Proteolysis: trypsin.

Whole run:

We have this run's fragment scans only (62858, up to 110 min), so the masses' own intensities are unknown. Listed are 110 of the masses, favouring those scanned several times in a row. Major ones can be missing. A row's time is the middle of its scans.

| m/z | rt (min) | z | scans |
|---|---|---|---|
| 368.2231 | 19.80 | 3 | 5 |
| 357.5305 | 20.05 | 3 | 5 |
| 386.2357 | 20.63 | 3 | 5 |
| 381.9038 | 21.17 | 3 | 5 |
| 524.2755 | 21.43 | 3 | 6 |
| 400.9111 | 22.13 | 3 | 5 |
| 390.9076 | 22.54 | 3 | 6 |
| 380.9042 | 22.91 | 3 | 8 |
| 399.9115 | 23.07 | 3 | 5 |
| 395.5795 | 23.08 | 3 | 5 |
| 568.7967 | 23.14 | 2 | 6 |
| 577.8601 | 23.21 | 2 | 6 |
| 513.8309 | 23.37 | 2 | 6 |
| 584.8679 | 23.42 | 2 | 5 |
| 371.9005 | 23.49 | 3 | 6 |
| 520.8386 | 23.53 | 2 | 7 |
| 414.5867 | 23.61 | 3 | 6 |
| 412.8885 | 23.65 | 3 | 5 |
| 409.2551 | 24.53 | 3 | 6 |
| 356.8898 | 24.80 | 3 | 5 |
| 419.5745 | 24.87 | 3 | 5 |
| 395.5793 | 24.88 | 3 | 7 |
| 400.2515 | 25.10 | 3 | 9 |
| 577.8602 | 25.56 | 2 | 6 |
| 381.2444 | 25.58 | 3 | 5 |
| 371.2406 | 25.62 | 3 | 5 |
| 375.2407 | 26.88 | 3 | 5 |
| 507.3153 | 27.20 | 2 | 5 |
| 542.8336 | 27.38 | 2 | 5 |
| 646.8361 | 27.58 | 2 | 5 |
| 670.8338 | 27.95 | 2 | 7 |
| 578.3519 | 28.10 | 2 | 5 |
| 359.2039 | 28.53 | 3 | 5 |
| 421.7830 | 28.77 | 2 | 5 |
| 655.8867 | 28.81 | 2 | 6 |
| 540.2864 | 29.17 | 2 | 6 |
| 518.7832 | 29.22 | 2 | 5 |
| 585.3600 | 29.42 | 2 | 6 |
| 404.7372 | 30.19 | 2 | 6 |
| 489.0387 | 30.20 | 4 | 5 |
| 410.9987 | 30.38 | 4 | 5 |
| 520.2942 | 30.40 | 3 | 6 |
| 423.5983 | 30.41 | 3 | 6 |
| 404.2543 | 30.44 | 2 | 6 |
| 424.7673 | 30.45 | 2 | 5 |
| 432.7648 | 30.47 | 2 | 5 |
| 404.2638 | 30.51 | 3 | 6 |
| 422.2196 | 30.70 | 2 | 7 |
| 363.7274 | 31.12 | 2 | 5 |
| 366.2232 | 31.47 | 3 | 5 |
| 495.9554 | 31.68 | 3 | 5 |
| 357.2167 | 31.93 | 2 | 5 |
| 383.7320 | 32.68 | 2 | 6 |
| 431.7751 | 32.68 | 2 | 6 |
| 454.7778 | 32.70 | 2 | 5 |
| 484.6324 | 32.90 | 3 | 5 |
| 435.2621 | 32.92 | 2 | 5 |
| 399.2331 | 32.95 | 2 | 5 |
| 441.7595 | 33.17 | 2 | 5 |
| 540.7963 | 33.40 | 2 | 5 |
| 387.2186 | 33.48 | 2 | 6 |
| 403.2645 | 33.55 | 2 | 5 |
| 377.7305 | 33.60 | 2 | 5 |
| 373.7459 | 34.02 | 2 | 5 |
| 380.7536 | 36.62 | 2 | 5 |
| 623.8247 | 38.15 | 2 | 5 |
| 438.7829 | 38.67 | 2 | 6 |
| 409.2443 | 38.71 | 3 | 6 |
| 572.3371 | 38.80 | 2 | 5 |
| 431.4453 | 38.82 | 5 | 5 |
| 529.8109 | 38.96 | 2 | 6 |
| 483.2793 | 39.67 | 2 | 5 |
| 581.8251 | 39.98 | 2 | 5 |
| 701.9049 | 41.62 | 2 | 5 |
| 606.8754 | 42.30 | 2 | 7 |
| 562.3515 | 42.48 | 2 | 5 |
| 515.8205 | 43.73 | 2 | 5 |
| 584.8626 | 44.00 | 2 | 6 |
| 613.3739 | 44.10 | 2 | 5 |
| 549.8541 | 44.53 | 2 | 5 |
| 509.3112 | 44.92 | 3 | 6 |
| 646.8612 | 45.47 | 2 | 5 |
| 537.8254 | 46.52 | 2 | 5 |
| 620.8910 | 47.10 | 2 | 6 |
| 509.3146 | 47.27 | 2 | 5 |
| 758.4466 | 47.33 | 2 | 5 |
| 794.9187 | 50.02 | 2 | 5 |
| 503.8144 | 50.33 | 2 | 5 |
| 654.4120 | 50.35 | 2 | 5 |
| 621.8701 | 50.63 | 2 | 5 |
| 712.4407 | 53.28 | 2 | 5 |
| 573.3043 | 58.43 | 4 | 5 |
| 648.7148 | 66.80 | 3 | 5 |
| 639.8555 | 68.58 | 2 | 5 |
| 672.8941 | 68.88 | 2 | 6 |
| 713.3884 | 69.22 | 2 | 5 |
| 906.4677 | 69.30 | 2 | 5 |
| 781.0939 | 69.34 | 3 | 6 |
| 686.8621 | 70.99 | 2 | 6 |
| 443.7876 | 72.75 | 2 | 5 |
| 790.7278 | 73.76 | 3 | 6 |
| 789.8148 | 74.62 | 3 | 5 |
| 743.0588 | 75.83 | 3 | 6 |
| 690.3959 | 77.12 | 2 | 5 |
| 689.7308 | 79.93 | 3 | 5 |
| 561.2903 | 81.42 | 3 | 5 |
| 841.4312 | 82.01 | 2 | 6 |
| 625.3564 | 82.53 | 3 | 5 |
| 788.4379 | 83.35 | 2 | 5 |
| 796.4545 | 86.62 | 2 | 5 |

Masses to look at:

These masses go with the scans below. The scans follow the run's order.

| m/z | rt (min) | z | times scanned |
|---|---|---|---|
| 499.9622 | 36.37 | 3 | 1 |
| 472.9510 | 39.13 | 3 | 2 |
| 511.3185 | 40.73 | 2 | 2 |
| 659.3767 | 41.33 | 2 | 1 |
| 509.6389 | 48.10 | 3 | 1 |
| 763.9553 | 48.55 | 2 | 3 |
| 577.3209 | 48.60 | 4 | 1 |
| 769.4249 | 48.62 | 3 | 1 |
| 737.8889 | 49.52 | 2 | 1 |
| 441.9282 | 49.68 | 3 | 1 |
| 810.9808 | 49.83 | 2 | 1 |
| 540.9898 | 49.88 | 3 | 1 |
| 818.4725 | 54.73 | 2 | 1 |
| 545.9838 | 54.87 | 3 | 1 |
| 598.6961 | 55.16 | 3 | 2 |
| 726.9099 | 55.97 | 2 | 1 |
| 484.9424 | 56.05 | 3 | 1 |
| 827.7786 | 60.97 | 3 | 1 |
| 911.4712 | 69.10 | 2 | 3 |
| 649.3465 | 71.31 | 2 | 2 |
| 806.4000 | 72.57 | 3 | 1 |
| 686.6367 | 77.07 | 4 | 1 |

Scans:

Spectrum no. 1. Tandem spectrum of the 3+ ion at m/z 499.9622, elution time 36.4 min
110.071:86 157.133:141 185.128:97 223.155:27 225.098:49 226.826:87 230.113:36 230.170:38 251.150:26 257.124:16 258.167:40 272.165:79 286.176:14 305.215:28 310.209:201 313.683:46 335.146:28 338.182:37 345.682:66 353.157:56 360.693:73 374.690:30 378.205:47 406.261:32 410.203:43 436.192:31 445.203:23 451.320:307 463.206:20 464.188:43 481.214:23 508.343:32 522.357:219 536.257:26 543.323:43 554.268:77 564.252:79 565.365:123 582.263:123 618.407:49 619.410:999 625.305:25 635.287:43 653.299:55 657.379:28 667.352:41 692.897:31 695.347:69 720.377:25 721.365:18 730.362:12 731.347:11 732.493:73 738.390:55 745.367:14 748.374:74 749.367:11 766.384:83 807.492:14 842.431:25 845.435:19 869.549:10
Identified fragments:
451.320 → y1
522.357 → y2
619.410 → y3
310.209 → y3(2+)
732.493 → y4
869.549 → y5
657.379 → y9(2+)
692.897 → y10(2+)
185.128 → b2
286.176 → b3
766.384 → b7
748.374 → b7-H2O
374.690 → b7-H2O(2+)
157.133 → a2
738.390 → a7
223.155 → int. HI-CO
225.098 → int. SH
230.113 → int. TQ
251.150 → int. HI
257.124 → int. QQ
335.146 → int. QSH-H2O
338.182 → int. SHI
353.157 → int. QSH
445.203 → int. TQQS
481.214 → int. QQSH
110.071 → Imm-H
305.215 → cleaved tag
Peptide: LATQQSHIPAK[TMTpro] - 0.99

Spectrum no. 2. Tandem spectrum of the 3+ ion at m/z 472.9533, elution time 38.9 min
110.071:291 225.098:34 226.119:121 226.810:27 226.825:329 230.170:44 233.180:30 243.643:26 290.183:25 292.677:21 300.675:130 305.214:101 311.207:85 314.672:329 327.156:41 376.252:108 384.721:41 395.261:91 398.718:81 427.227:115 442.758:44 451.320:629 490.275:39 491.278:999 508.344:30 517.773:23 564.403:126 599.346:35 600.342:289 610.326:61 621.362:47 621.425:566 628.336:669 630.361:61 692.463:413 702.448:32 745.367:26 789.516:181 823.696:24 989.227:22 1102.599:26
Identified fragments:
451.320 → y1
564.403 → y2
621.425 → y3
692.463 → y4
789.516 → y5
395.261 → y5(2+)
376.252 → b1
491.278 → b2
628.336 → b3
314.672 → b3(2+)
398.718 → b5(2+)
427.227 → b6(2+)
610.326 → b3-H2O
600.342 → a3
226.119 → int. PAG
110.071 → Imm-H
305.214 → cleaved tag
Peptide: [TMTpro]-ADHPAGIK[TMTpro] - 0.99

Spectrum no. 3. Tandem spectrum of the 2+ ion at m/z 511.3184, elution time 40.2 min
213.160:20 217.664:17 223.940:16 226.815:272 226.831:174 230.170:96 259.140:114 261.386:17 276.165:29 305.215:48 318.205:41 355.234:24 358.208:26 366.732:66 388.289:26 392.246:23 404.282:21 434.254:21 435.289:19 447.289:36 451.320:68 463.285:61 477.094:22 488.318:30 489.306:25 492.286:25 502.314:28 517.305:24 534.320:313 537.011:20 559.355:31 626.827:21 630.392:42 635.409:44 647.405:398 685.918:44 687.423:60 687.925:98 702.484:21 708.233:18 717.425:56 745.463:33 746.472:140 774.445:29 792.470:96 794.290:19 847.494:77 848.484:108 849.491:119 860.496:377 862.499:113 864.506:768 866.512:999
Identified fragments:
276.165 → y2
488.318 → y4
559.355 → y5
630.392 → y6
392.246 → b1
463.285 → b2
534.320 → b3
647.405 → b4
746.472 → b5
259.140 → y2-NH3
358.208 → y3-NH3
435.289 → a2
502.314 → precursor-H2O(2+)
355.234 → int. AALV
305.215 → cleaved tag
Peptide: [TMTpro]-SAALVTR - 0.80 / other - 0.20

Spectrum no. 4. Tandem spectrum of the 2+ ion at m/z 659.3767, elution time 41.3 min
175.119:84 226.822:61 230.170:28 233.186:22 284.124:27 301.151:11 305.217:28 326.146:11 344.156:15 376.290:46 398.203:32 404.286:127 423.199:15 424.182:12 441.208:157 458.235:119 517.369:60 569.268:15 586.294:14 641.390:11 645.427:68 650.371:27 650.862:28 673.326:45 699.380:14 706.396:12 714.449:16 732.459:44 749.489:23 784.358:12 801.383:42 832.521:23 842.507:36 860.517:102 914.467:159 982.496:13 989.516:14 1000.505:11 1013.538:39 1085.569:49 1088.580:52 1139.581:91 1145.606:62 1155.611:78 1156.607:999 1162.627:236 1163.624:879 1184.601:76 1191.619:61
Identified fragments:
175.119 → y1
458.235 → y4
586.294 → y5
673.326 → y6
801.383 → y7
914.467 → y8
404.286 → b1
517.369 → b2
645.427 → b3
732.459 → b4
860.517 → b5
344.156 → y3-NH3
441.208 → y4-NH3
569.268 → y5-NH3
784.358 → y7-NH3
714.449 → b4-H2O
842.507 → b5-H2O
376.290 → a1
832.521 → a5
650.371 → precursor-H2O(2+)
650.862 → precursor-NH3(2+)
284.124 → int. PGE
305.217 → cleaved tag
Peptide: [TMTpro]-VLQSQPGER - 0.99

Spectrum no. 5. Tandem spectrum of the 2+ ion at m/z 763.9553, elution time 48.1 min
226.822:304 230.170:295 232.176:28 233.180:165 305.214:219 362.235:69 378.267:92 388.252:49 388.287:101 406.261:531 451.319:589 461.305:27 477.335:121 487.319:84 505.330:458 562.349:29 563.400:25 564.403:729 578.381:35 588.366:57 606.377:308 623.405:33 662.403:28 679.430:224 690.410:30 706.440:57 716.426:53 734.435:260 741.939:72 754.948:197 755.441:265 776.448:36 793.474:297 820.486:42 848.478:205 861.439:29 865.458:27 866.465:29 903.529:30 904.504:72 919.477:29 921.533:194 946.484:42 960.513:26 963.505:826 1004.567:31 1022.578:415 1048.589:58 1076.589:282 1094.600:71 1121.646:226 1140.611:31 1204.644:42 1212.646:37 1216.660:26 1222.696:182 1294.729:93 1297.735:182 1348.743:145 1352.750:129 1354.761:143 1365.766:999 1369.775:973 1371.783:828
Identified fragments:
451.319 → y1
564.403 → y2
679.430 → y3
793.474 → y4
921.533 → y5
1022.578 → y6
1121.646 → y7
406.261 → b1
505.330 → b2
606.377 → b3
734.435 → b4
848.478 → b5
963.505 → b6
1076.589 → b7
662.403 → y3-NH3
776.448 → y4-NH3
904.504 → y5-NH3
1004.567 → y6-H2O
487.319 → b2-H2O
588.366 → b3-H2O
716.426 → b4-H2O
946.484 → b6-NH3
378.267 → a1
477.335 → a2
578.381 → a3
706.440 → a4
820.486 → a5
1048.589 → a7
754.948 → precursor-H2O(2+)
755.441 → precursor-NH3(2+)
305.214 → cleaved tag
Peptide: [TMTpro]-TVTQNDLK[TMTpro] - 0.99

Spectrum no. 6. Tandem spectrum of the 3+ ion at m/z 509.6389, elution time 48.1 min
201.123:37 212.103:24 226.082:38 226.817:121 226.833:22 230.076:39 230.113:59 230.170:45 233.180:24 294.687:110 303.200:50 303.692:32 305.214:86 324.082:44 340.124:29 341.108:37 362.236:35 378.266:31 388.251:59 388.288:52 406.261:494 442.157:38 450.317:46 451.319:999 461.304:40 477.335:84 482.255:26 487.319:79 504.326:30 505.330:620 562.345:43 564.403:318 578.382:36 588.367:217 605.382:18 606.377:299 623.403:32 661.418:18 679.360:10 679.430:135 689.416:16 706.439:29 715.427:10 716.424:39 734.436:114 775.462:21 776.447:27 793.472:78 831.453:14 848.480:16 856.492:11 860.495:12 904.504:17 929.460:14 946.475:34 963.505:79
The same neutral mass as scan 5, in a different charge state and at about the same time. The peaks in common include that scan's b3, b4, b5, b6, y1, y2, y3 and y4.
Identified fragments:
451.319 → y1
564.403 → y2
679.430 → y3
793.472 → y4
406.261 → b1
505.330 → b2
606.377 → b3
734.436 → b4
848.480 → b5
963.505 → b6
661.418 → y3-H2O
775.462 → y4-H2O
776.447 → y4-NH3
904.504 → y5-NH3
487.319 → b2-H2O
588.367 → b3-H2O
716.424 → b4-H2O
831.453 → b5-NH3
946.475 → b6-NH3
378.266 → a1
477.335 → a2
578.382 → a3
706.439 → a4
201.123 → int. VT
212.103 → int. TQ-H2O
230.076 → int. ND
230.113 → int. TQ
305.214 → cleaved tag
Peptide: [TMTpro]-TVTQNDLK[TMTpro] - 0.99

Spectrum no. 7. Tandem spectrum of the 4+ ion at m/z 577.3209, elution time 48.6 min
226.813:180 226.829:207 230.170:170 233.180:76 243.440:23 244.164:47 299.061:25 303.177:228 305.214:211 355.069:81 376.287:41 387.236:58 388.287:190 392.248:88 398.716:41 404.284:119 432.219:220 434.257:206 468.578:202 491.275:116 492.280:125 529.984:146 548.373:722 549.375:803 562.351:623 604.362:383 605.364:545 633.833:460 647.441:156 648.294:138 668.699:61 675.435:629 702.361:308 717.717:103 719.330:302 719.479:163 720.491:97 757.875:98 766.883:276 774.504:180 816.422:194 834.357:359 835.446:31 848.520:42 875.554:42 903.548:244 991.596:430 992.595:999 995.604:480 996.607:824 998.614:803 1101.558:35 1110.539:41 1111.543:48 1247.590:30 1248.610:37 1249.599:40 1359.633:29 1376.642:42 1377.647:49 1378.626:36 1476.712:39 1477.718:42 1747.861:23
Identified fragments:
303.177 → y2
432.219 → y3
648.294 → y5
719.330 → y6
834.357 → y7
633.833 → y8(2+)
702.361 → y9(2+)
468.578 → y9(3+)
766.883 → y10(2+)
816.422 → y11(2+)
404.284 → b1
562.351 → b3
675.435 → b4
774.504 → b5
903.548 → b6
529.984 → b9(3+)
668.699 → b13(3+)
757.875 → y10-H2O(2+)
376.287 → a1
647.441 → a4
875.554 → a6
305.214 → cleaved tag
Peptide: [TMTpro]-VTGIVEHK[TMTpro]DATDEQR - 0.99

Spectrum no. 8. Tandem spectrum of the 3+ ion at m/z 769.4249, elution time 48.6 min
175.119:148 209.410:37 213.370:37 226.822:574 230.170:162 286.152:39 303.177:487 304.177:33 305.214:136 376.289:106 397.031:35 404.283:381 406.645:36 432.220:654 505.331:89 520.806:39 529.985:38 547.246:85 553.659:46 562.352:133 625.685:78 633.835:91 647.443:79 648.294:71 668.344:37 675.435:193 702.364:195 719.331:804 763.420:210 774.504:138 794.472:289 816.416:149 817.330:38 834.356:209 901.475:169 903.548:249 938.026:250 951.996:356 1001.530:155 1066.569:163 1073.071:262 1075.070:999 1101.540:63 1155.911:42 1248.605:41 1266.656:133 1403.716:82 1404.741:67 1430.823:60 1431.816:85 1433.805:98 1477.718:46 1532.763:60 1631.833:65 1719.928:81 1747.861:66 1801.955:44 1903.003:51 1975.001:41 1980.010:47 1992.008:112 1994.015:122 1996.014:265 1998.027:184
Same neutral mass as scan 7, in a different charge state and at about the same time. Shared peaks include that scan's y2, y3, y5, y6, y7, y8(2+), y9(2+) and y11(2+).
Identified fragments:
175.119 → y1
303.177 → y2
432.220 → y3
547.246 → y4
648.294 → y5
719.331 → y6
834.356 → y7
1266.656 → y8
633.835 → y8(2+)
1403.716 → y9
702.364 → y9(2+)
1532.763 → y10
1631.833 → y11
816.416 → y11(2+)
901.475 → y13(2+)
951.996 → y14(2+)
404.283 → b1
505.331 → b2
562.352 → b3
675.435 → b4
774.504 → b5
903.548 → b6
520.806 → b7(2+)
794.472 → b9(2+)
938.026 → b12(2+)
1066.569 → b14(2+)
286.152 → y2-NH3
817.330 → y7-NH3
376.289 → a1
647.443 → a4
763.420 → precursor-H2O(3+)
305.214 → cleaved tag
Peptide: [TMTpro]-VTGIVEHK[TMTpro]DATDEQR - 0.99

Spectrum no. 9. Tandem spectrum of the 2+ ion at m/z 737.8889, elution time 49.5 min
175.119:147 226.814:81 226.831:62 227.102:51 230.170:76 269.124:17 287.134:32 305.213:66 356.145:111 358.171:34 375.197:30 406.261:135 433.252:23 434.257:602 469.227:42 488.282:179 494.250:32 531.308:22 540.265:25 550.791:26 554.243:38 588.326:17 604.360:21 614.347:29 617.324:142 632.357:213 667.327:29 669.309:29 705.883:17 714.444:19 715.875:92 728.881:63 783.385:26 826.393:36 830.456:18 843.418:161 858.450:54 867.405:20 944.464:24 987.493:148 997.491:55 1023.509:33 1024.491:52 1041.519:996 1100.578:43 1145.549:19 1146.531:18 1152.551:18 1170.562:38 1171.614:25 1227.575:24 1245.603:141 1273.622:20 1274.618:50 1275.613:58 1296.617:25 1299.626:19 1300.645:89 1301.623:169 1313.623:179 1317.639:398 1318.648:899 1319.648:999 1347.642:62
Identified fragments:
175.119 → y1
375.197 → y3
488.282 → y4
617.324 → y5
843.418 → y7
944.464 → y8
1041.519 → y9
434.257 → b1
531.308 → b2
632.357 → b3
858.450 → b5
987.493 → b6
1100.578 → b7
1171.614 → b8
1300.645 → b9
287.134 → y2-NH3
358.171 → y3-NH3
826.393 → y7-NH3
1023.509 → y9-H2O
1024.491 → y9-NH3
614.347 → b3-H2O
406.261 → a1
604.360 → a3
830.456 → a5
728.881 → precursor-H2O(2+)
227.102 → int. PE
356.145 → int. PEE
469.227 → int. PEEL
540.265 → int. PEELA
554.243 → int. PTPEE
667.327 → int. PTPEEL
669.309 → int. PEELAE
305.213 → cleaved tag
Peptide: [TMTpro]-EPTPEELAER - 0.99

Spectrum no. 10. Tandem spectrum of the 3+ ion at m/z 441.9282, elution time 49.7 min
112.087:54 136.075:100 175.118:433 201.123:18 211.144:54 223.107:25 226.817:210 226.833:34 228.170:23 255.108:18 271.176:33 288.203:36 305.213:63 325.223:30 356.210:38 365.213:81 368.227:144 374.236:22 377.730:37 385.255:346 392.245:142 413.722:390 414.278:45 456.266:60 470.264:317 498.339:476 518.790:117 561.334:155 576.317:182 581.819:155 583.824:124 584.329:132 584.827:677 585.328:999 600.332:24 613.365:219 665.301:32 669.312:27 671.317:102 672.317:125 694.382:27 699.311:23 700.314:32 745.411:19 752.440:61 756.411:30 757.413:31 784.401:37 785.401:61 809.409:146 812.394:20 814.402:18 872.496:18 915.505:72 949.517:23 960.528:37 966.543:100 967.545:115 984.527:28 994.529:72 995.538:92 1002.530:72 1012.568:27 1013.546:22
Identified fragments:
175.118 → y1
288.203 → y2
385.255 → y3
498.339 → y4
613.365 → y5
392.245 → b1
356.210 → b3(2+)
413.722 → b4(2+)
470.264 → b5(2+)
518.790 → b6(2+)
271.176 → y2-NH3
368.227 → y3-NH3
752.440 → y6-NH3
915.505 → y7-NH3
694.382 → b3-NH3
809.409 → b4-NH3
211.144 → int. LP
112.087 → Imm-R-NH3
136.075 → Imm-Y
305.213 → cleaved tag
Peptide: [TMTpro]-SYRDLPLR - 0.99

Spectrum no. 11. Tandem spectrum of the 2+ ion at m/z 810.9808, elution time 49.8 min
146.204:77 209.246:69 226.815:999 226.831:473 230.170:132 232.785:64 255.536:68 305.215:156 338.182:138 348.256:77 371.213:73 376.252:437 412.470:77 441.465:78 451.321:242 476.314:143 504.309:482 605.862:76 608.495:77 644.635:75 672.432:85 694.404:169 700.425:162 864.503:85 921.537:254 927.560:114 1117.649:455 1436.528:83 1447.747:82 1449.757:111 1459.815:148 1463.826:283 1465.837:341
Identified fragments:
451.321 → y1
694.404 → y3
864.503 → y5
921.537 → y6
1117.649 → y8
376.252 → b1
504.309 → b2
700.425 → b4
927.560 → b7
348.256 → a1
476.314 → a2
672.432 → a4
305.215 → cleaved tag
Peptide: [TMTpro]-AQPVGGLNEK[TMTpro] - 0.99

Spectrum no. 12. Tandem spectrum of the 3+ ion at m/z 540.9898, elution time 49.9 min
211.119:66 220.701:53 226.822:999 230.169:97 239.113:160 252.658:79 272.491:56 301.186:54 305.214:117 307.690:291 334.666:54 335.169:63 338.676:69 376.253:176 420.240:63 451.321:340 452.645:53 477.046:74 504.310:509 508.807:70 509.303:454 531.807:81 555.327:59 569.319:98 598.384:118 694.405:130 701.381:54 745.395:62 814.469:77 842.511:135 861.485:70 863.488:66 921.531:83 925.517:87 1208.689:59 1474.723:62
The same neutral mass as scan 11, at another charge and at about the same time. Recurring here: that scan's b1, b2, y1, y3 and y6.
Identified fragments:
451.321 → y1
694.405 → y3
921.531 → y6
376.253 → b1
504.310 → b2
814.469 → b6
305.214 → cleaved tag
Peptide: [TMTpro]-AQPVGGLNEK[TMTpro] - 0.99

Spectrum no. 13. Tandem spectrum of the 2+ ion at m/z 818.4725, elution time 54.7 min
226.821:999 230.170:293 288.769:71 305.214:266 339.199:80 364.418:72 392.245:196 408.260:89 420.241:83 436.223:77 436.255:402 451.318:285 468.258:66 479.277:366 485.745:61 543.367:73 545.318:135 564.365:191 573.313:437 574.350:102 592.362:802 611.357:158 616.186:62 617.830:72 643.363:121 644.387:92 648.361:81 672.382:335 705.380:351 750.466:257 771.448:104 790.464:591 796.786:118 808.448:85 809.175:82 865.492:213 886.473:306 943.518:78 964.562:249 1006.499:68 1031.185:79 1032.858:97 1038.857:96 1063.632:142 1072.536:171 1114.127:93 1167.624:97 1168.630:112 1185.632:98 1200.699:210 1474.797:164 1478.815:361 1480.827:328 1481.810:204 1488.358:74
Identified fragments:
451.318 → y1
750.466 → y4
865.492 → y5
964.562 → y6
1063.632 → y7
1200.699 → y8
436.255 → b1
573.313 → b2
672.382 → b3
771.448 → b4
886.473 → b5
1072.536 → b7
1185.632 → b8
1167.624 → b8-H2O
408.260 → a1
545.318 → a2
644.387 → a3
305.214 → cleaved tag
1168.630 → b8-H2O 13C
Peptide: [TMTpro]-MHVVDGEIK[TMTpro] - 0.99

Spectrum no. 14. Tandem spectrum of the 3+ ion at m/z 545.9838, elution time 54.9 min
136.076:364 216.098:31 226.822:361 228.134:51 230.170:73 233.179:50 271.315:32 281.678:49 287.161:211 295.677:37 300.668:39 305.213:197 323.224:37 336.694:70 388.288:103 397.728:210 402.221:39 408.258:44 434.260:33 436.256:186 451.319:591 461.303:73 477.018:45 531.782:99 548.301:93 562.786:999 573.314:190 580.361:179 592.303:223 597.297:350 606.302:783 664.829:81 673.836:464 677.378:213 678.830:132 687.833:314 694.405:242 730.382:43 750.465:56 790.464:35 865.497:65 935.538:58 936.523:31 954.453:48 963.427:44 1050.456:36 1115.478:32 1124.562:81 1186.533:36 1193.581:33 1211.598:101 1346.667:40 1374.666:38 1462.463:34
The same neutral mass as scan 13, at another charge and at about the same time. Recurring here: that scan's b1, b2, y1, y4 and y5.
Identified fragments:
451.319 → y1
750.465 → y4
865.497 → y5
436.256 → b1
573.314 → b2
287.161 → b2(2+)
336.694 → b3(2+)
408.258 → a1
305.213 → cleaved tag
Peptide: [TMTpro]-MHVVDGEIK[TMTpro] - 0.95
Apparently also in the isolation window: [TMTpro]-FRADNTDSYINEK[TMTpro] (4+, m/z 546.04): y2 580.361, y3 694.405, b7 1124.562, b8 1211.598, b9 1374.666

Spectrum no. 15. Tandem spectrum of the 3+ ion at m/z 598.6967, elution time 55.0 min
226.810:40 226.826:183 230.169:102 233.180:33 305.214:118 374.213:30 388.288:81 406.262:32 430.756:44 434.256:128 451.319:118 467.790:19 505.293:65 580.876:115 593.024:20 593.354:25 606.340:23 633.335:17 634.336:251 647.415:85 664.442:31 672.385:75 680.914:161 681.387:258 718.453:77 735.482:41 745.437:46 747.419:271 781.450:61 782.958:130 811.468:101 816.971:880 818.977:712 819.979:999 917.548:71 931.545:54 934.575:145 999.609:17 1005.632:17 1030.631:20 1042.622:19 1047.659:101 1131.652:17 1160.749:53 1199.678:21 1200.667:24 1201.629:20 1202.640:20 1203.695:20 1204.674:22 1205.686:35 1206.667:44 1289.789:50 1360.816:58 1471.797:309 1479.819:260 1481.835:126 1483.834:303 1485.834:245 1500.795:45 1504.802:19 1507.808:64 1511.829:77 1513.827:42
Identified fragments:
451.319 → y1
664.442 → y3
735.482 → y4
934.575 → y6
467.790 → y6(2+)
1047.659 → y7
1160.749 → y8
580.876 → y8(2+)
1289.789 → y9
1360.816 → y10
680.914 → y10(2+)
434.256 → b1
505.293 → b2
634.336 → b3
747.419 → b4
931.545 → b6
672.385 → b10(2+)
647.415 → y3-NH3
718.453 → y4-NH3
917.548 → y6-NH3
1030.631 → y7-NH3
406.262 → a1
606.340 → a3
593.024 → precursor-NH3(3+)
305.214 → cleaved tag
593.354 → precursor-NH3(3+) 13C
Peptide: [TMTpro]-EAEIIAQAGRK[TMTpro] - 0.99

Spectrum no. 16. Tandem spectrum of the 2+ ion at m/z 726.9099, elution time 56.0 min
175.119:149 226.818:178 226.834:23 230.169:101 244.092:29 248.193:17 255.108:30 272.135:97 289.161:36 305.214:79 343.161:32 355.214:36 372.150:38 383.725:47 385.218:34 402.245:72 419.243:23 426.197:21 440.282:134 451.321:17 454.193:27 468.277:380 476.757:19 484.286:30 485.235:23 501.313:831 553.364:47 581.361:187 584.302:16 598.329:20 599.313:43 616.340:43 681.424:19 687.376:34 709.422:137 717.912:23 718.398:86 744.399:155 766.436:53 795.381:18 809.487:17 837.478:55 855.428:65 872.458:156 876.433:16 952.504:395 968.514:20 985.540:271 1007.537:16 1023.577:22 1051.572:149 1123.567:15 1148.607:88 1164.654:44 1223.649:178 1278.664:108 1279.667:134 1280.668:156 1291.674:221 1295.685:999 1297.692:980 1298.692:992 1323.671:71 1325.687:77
Identified fragments:
175.119 → y1
289.161 → y2
402.245 → y3
501.313 → y4
616.340 → y5
687.376 → y6
744.399 → y7
872.458 → y8
985.540 → y9
468.277 → b1
581.361 → b2
709.422 → b3
766.436 → b4
837.478 → b5
952.504 → b6
1051.572 → b7
1164.654 → b8
272.135 → y2-NH3
385.218 → y3-NH3
484.286 → y4-NH3
598.329 → y5-H2O
599.313 → y5-NH3
855.428 → y8-NH3
968.514 → y9-NH3
440.282 → a1
553.364 → a2
681.424 → a3
809.487 → a5
1023.577 → a7
718.398 → precursor-NH3(2+)
244.092 → int. GAD
343.161 → int. GADV
372.150 → int. QGAD
305.214 → cleaved tag
Peptide: [TMTpro]-YIQGADVINR - 0.99

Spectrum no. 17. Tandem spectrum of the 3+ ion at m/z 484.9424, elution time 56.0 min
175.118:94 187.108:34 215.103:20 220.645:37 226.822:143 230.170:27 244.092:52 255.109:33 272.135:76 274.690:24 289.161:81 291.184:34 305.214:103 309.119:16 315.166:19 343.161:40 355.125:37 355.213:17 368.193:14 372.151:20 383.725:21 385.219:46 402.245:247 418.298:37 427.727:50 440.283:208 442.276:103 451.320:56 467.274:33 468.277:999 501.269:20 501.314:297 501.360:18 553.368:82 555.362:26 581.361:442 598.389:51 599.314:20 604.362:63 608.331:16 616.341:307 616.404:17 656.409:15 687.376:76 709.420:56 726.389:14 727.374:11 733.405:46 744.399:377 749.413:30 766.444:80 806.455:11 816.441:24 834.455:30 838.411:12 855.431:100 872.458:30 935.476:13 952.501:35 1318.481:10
The same neutral mass as scan 16, in a different charge state and at about the same time. Recurring here: that scan's y1, y2, y3, y4, y5, y6, y7 and y8.
Identified fragments:
175.118 → y1
289.161 → y2
402.245 → y3
501.314 → y4
616.341 → y5
687.376 → y6
744.399 → y7
872.458 → y8
468.277 → b1
581.361 → b2
709.420 → b3
766.444 → b4
952.501 → b6
272.135 → y2-NH3
385.219 → y3-NH3
599.314 → y5-NH3
726.389 → y7-H2O
727.374 → y7-NH3
855.431 → y8-NH3
427.727 → y8-H2O(2+)
749.413 → b4-NH3
935.476 → b6-NH3
440.283 → a1
553.368 → a2
187.108 → int. DV-CO
215.103 → int. DV
244.092 → int. GAD
343.161 → int. GADV
372.151 → int. QGAD
305.214 → cleaved tag
Peptide: [TMTpro]-YIQGADVINR - 0.99

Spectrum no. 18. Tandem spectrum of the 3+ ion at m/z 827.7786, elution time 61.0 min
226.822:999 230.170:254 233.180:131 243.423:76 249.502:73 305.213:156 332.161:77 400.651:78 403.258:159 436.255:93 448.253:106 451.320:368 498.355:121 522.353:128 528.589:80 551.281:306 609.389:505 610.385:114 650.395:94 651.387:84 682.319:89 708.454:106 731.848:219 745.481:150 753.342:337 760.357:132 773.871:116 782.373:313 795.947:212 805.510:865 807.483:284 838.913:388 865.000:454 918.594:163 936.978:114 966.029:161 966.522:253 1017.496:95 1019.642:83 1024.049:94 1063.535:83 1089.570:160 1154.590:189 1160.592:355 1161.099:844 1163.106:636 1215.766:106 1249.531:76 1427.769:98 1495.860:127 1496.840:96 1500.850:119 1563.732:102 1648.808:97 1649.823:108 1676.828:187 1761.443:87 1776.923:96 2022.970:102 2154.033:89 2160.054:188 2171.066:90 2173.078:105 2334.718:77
Identified fragments:
451.320 → y1
522.353 → y2
609.389 → y3
708.454 → y4
805.510 → y5
403.258 → y5(2+)
918.594 → y6
1019.642 → y7
1215.766 → y9
807.483 → y12(2+)
865.000 → y13(2+)
966.029 → y15(2+)
436.255 → b1
551.281 → b2
753.342 → b4
682.319 → b9(2+)
731.848 → b10(2+)
1563.732 → b11
782.373 → b11(2+)
1676.828 → b12
838.913 → b12(2+)
936.978 → b14(2+)
1249.531 → b8-NH3
305.213 → cleaved tag
Peptide: [TMTpro]-MDSDDRNQPVTLPVSAK[TMTpro] - 0.99

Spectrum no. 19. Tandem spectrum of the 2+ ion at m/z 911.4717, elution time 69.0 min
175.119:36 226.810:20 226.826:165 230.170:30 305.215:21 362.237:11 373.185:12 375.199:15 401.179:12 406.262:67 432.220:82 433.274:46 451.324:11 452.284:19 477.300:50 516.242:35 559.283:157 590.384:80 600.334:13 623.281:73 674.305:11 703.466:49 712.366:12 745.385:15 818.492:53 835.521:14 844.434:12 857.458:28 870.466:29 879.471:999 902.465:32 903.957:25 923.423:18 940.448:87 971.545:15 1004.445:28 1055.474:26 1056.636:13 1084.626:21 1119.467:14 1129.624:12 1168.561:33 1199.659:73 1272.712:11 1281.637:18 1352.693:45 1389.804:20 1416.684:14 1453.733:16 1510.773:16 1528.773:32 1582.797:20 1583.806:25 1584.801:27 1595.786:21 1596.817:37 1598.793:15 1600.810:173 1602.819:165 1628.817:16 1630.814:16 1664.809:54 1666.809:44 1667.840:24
Identified fragments: no ion series assigned
Peptide: no confident match

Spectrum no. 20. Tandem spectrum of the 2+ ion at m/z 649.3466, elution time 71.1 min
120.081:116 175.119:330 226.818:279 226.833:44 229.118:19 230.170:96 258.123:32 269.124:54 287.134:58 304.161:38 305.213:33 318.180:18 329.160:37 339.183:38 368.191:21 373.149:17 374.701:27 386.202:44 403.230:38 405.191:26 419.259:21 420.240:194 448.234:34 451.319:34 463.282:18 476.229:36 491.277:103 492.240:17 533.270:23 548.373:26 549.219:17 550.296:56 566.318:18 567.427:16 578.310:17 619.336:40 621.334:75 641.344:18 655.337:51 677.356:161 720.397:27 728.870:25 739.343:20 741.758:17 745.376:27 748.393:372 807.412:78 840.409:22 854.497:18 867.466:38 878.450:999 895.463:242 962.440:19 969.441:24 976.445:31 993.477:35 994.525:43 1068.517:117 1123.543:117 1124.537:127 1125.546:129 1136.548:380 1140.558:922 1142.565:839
Identified fragments:
175.119 → y1
304.161 → y2
403.230 → y3
550.296 → y4
621.334 → y5
807.412 → y6
878.450 → y7
420.240 → b1
491.277 → b2
677.356 → b3
748.393 → b4
895.463 → b5
994.525 → b6
287.134 → y2-NH3
386.202 → y3-NH3
533.270 → y4-NH3
463.282 → a2
720.397 → a4
867.466 → a5
229.118 → int. VE
258.123 → int. AW
318.180 → int. AFV
329.160 → int. AWA
405.191 → int. WAF
476.229 → int. AWAF
120.081 → Imm-F
305.213 → cleaved tag
Peptide: [TMTpro]-DAWAFVER - 0.99

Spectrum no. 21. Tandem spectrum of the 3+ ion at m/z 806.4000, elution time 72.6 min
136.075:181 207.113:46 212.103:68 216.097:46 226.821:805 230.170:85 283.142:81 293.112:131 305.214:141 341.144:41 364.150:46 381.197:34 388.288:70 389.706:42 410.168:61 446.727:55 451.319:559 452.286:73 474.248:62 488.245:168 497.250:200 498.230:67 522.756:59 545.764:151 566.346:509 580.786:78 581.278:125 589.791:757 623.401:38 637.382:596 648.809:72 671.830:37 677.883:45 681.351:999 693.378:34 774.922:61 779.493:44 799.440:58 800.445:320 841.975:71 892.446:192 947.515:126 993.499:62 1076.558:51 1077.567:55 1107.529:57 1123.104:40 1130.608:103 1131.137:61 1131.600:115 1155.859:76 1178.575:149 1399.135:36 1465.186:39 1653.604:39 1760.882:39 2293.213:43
Identified fragments:
451.319 → y1
566.346 → y2
637.382 → y3
800.445 → y4
947.515 → y5
1076.558 → y6
452.286 → b1
681.351 → b3
892.446 → b5
993.499 → b6
1107.529 → b7
1178.575 → b8
212.103 → int. PN
216.097 → int. NT
293.112 → int. YE
364.150 → int. AYE
498.230 → int. PNTNA
136.075 → Imm-Y
305.214 → cleaved tag
1077.567 → y6 13C
Peptide: [TMTpro]-FNDPNTNAYEFYADK[TMTpro] - 0.99

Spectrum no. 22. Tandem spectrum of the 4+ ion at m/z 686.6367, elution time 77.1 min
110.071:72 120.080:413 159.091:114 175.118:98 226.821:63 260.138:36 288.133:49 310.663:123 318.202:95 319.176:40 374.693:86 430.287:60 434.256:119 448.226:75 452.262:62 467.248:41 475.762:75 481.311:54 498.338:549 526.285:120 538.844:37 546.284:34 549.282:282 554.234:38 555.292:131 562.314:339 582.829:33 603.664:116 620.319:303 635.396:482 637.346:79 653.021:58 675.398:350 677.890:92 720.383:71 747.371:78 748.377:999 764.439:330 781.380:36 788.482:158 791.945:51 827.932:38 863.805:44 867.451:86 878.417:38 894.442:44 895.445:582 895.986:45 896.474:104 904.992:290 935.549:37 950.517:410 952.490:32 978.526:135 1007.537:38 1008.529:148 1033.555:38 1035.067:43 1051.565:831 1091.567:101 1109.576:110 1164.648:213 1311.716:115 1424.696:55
Identified fragments:
175.118 → y1
430.287 → y3
538.844 → y6(2+)
677.890 → y8(2+)
452.262 → y8(3+)
791.945 → y10(2+)
904.992 → y12(2+)
603.664 → y12(3+)
978.526 → y13(2+)
1035.067 → y14(2+)
434.256 → b1
562.314 → b2
675.398 → b3
788.482 → b4
935.549 → b5
895.986 → y12-H2O(2+)
896.474 → y12-NH3(2+)
120.080 → Imm-F
Peptide: [TMTpro]-EQIIFPEIDYDK[TMTpro]VDRVR - 0.99
Apparently also in the isolation window: [TMTpro]-EDAQFITWEHPLIR (3+, m/z 687.04): y4 498.338, b2 549.282, b3 620.319, y5 635.396, b4 748.377, y6 764.439, b5 895.445, y7 950.517, b6 1008.529, y8 1051.565, b7 1109.576, y9 1164.648, y10 1311.716, b9 1424.696

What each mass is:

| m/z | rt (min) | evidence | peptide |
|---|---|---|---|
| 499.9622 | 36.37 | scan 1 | LATQQSHIPAK[TMTpro] |
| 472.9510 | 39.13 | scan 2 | [TMTpro]-ADHPAGIK[TMTpro] |
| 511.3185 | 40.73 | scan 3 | [TMTpro]-SAALVTR (uncertain) |
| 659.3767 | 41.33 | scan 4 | [TMTpro]-VLQSQPGER |
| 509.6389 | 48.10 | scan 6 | [TMTpro]-TVTQNDLK[TMTpro] |
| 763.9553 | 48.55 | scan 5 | [TMTpro]-TVTQNDLK[TMTpro] |
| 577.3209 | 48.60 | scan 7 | [TMTpro]-VTGIVEHK[TMTpro]DATDEQR |
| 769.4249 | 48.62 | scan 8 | [TMTpro]-VTGIVEHK[TMTpro]DATDEQR |
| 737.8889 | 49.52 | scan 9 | [TMTpro]-EPTPEELAER |
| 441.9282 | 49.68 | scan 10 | [TMTpro]-SYRDLPLR |
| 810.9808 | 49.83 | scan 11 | [TMTpro]-AQPVGGLNEK[TMTpro] |
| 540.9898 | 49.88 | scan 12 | [TMTpro]-AQPVGGLNEK[TMTpro] |
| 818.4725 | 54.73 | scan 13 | [TMTpro]-MHVVDGEIK[TMTpro] |
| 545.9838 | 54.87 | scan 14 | [TMTpro]-MHVVDGEIK[TMTpro] |
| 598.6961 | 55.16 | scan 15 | [TMTpro]-EAEIIAQAGRK[TMTpro] |
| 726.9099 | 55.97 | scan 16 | [TMTpro]-YIQGADVINR |
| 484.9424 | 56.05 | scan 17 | [TMTpro]-YIQGADVINR |
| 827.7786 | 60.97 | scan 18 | [TMTpro]-MDSDDRNQPVTLPVSAK[TMTpro] |
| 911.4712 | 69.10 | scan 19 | unknown |
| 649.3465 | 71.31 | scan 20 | [TMTpro]-DAWAFVER |
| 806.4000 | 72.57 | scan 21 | [TMTpro]-FNDPNTNAYEFYADK[TMTpro] |
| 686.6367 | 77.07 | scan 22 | [TMTpro]-EQIIFPEIDYDK[TMTpro]VDRVR |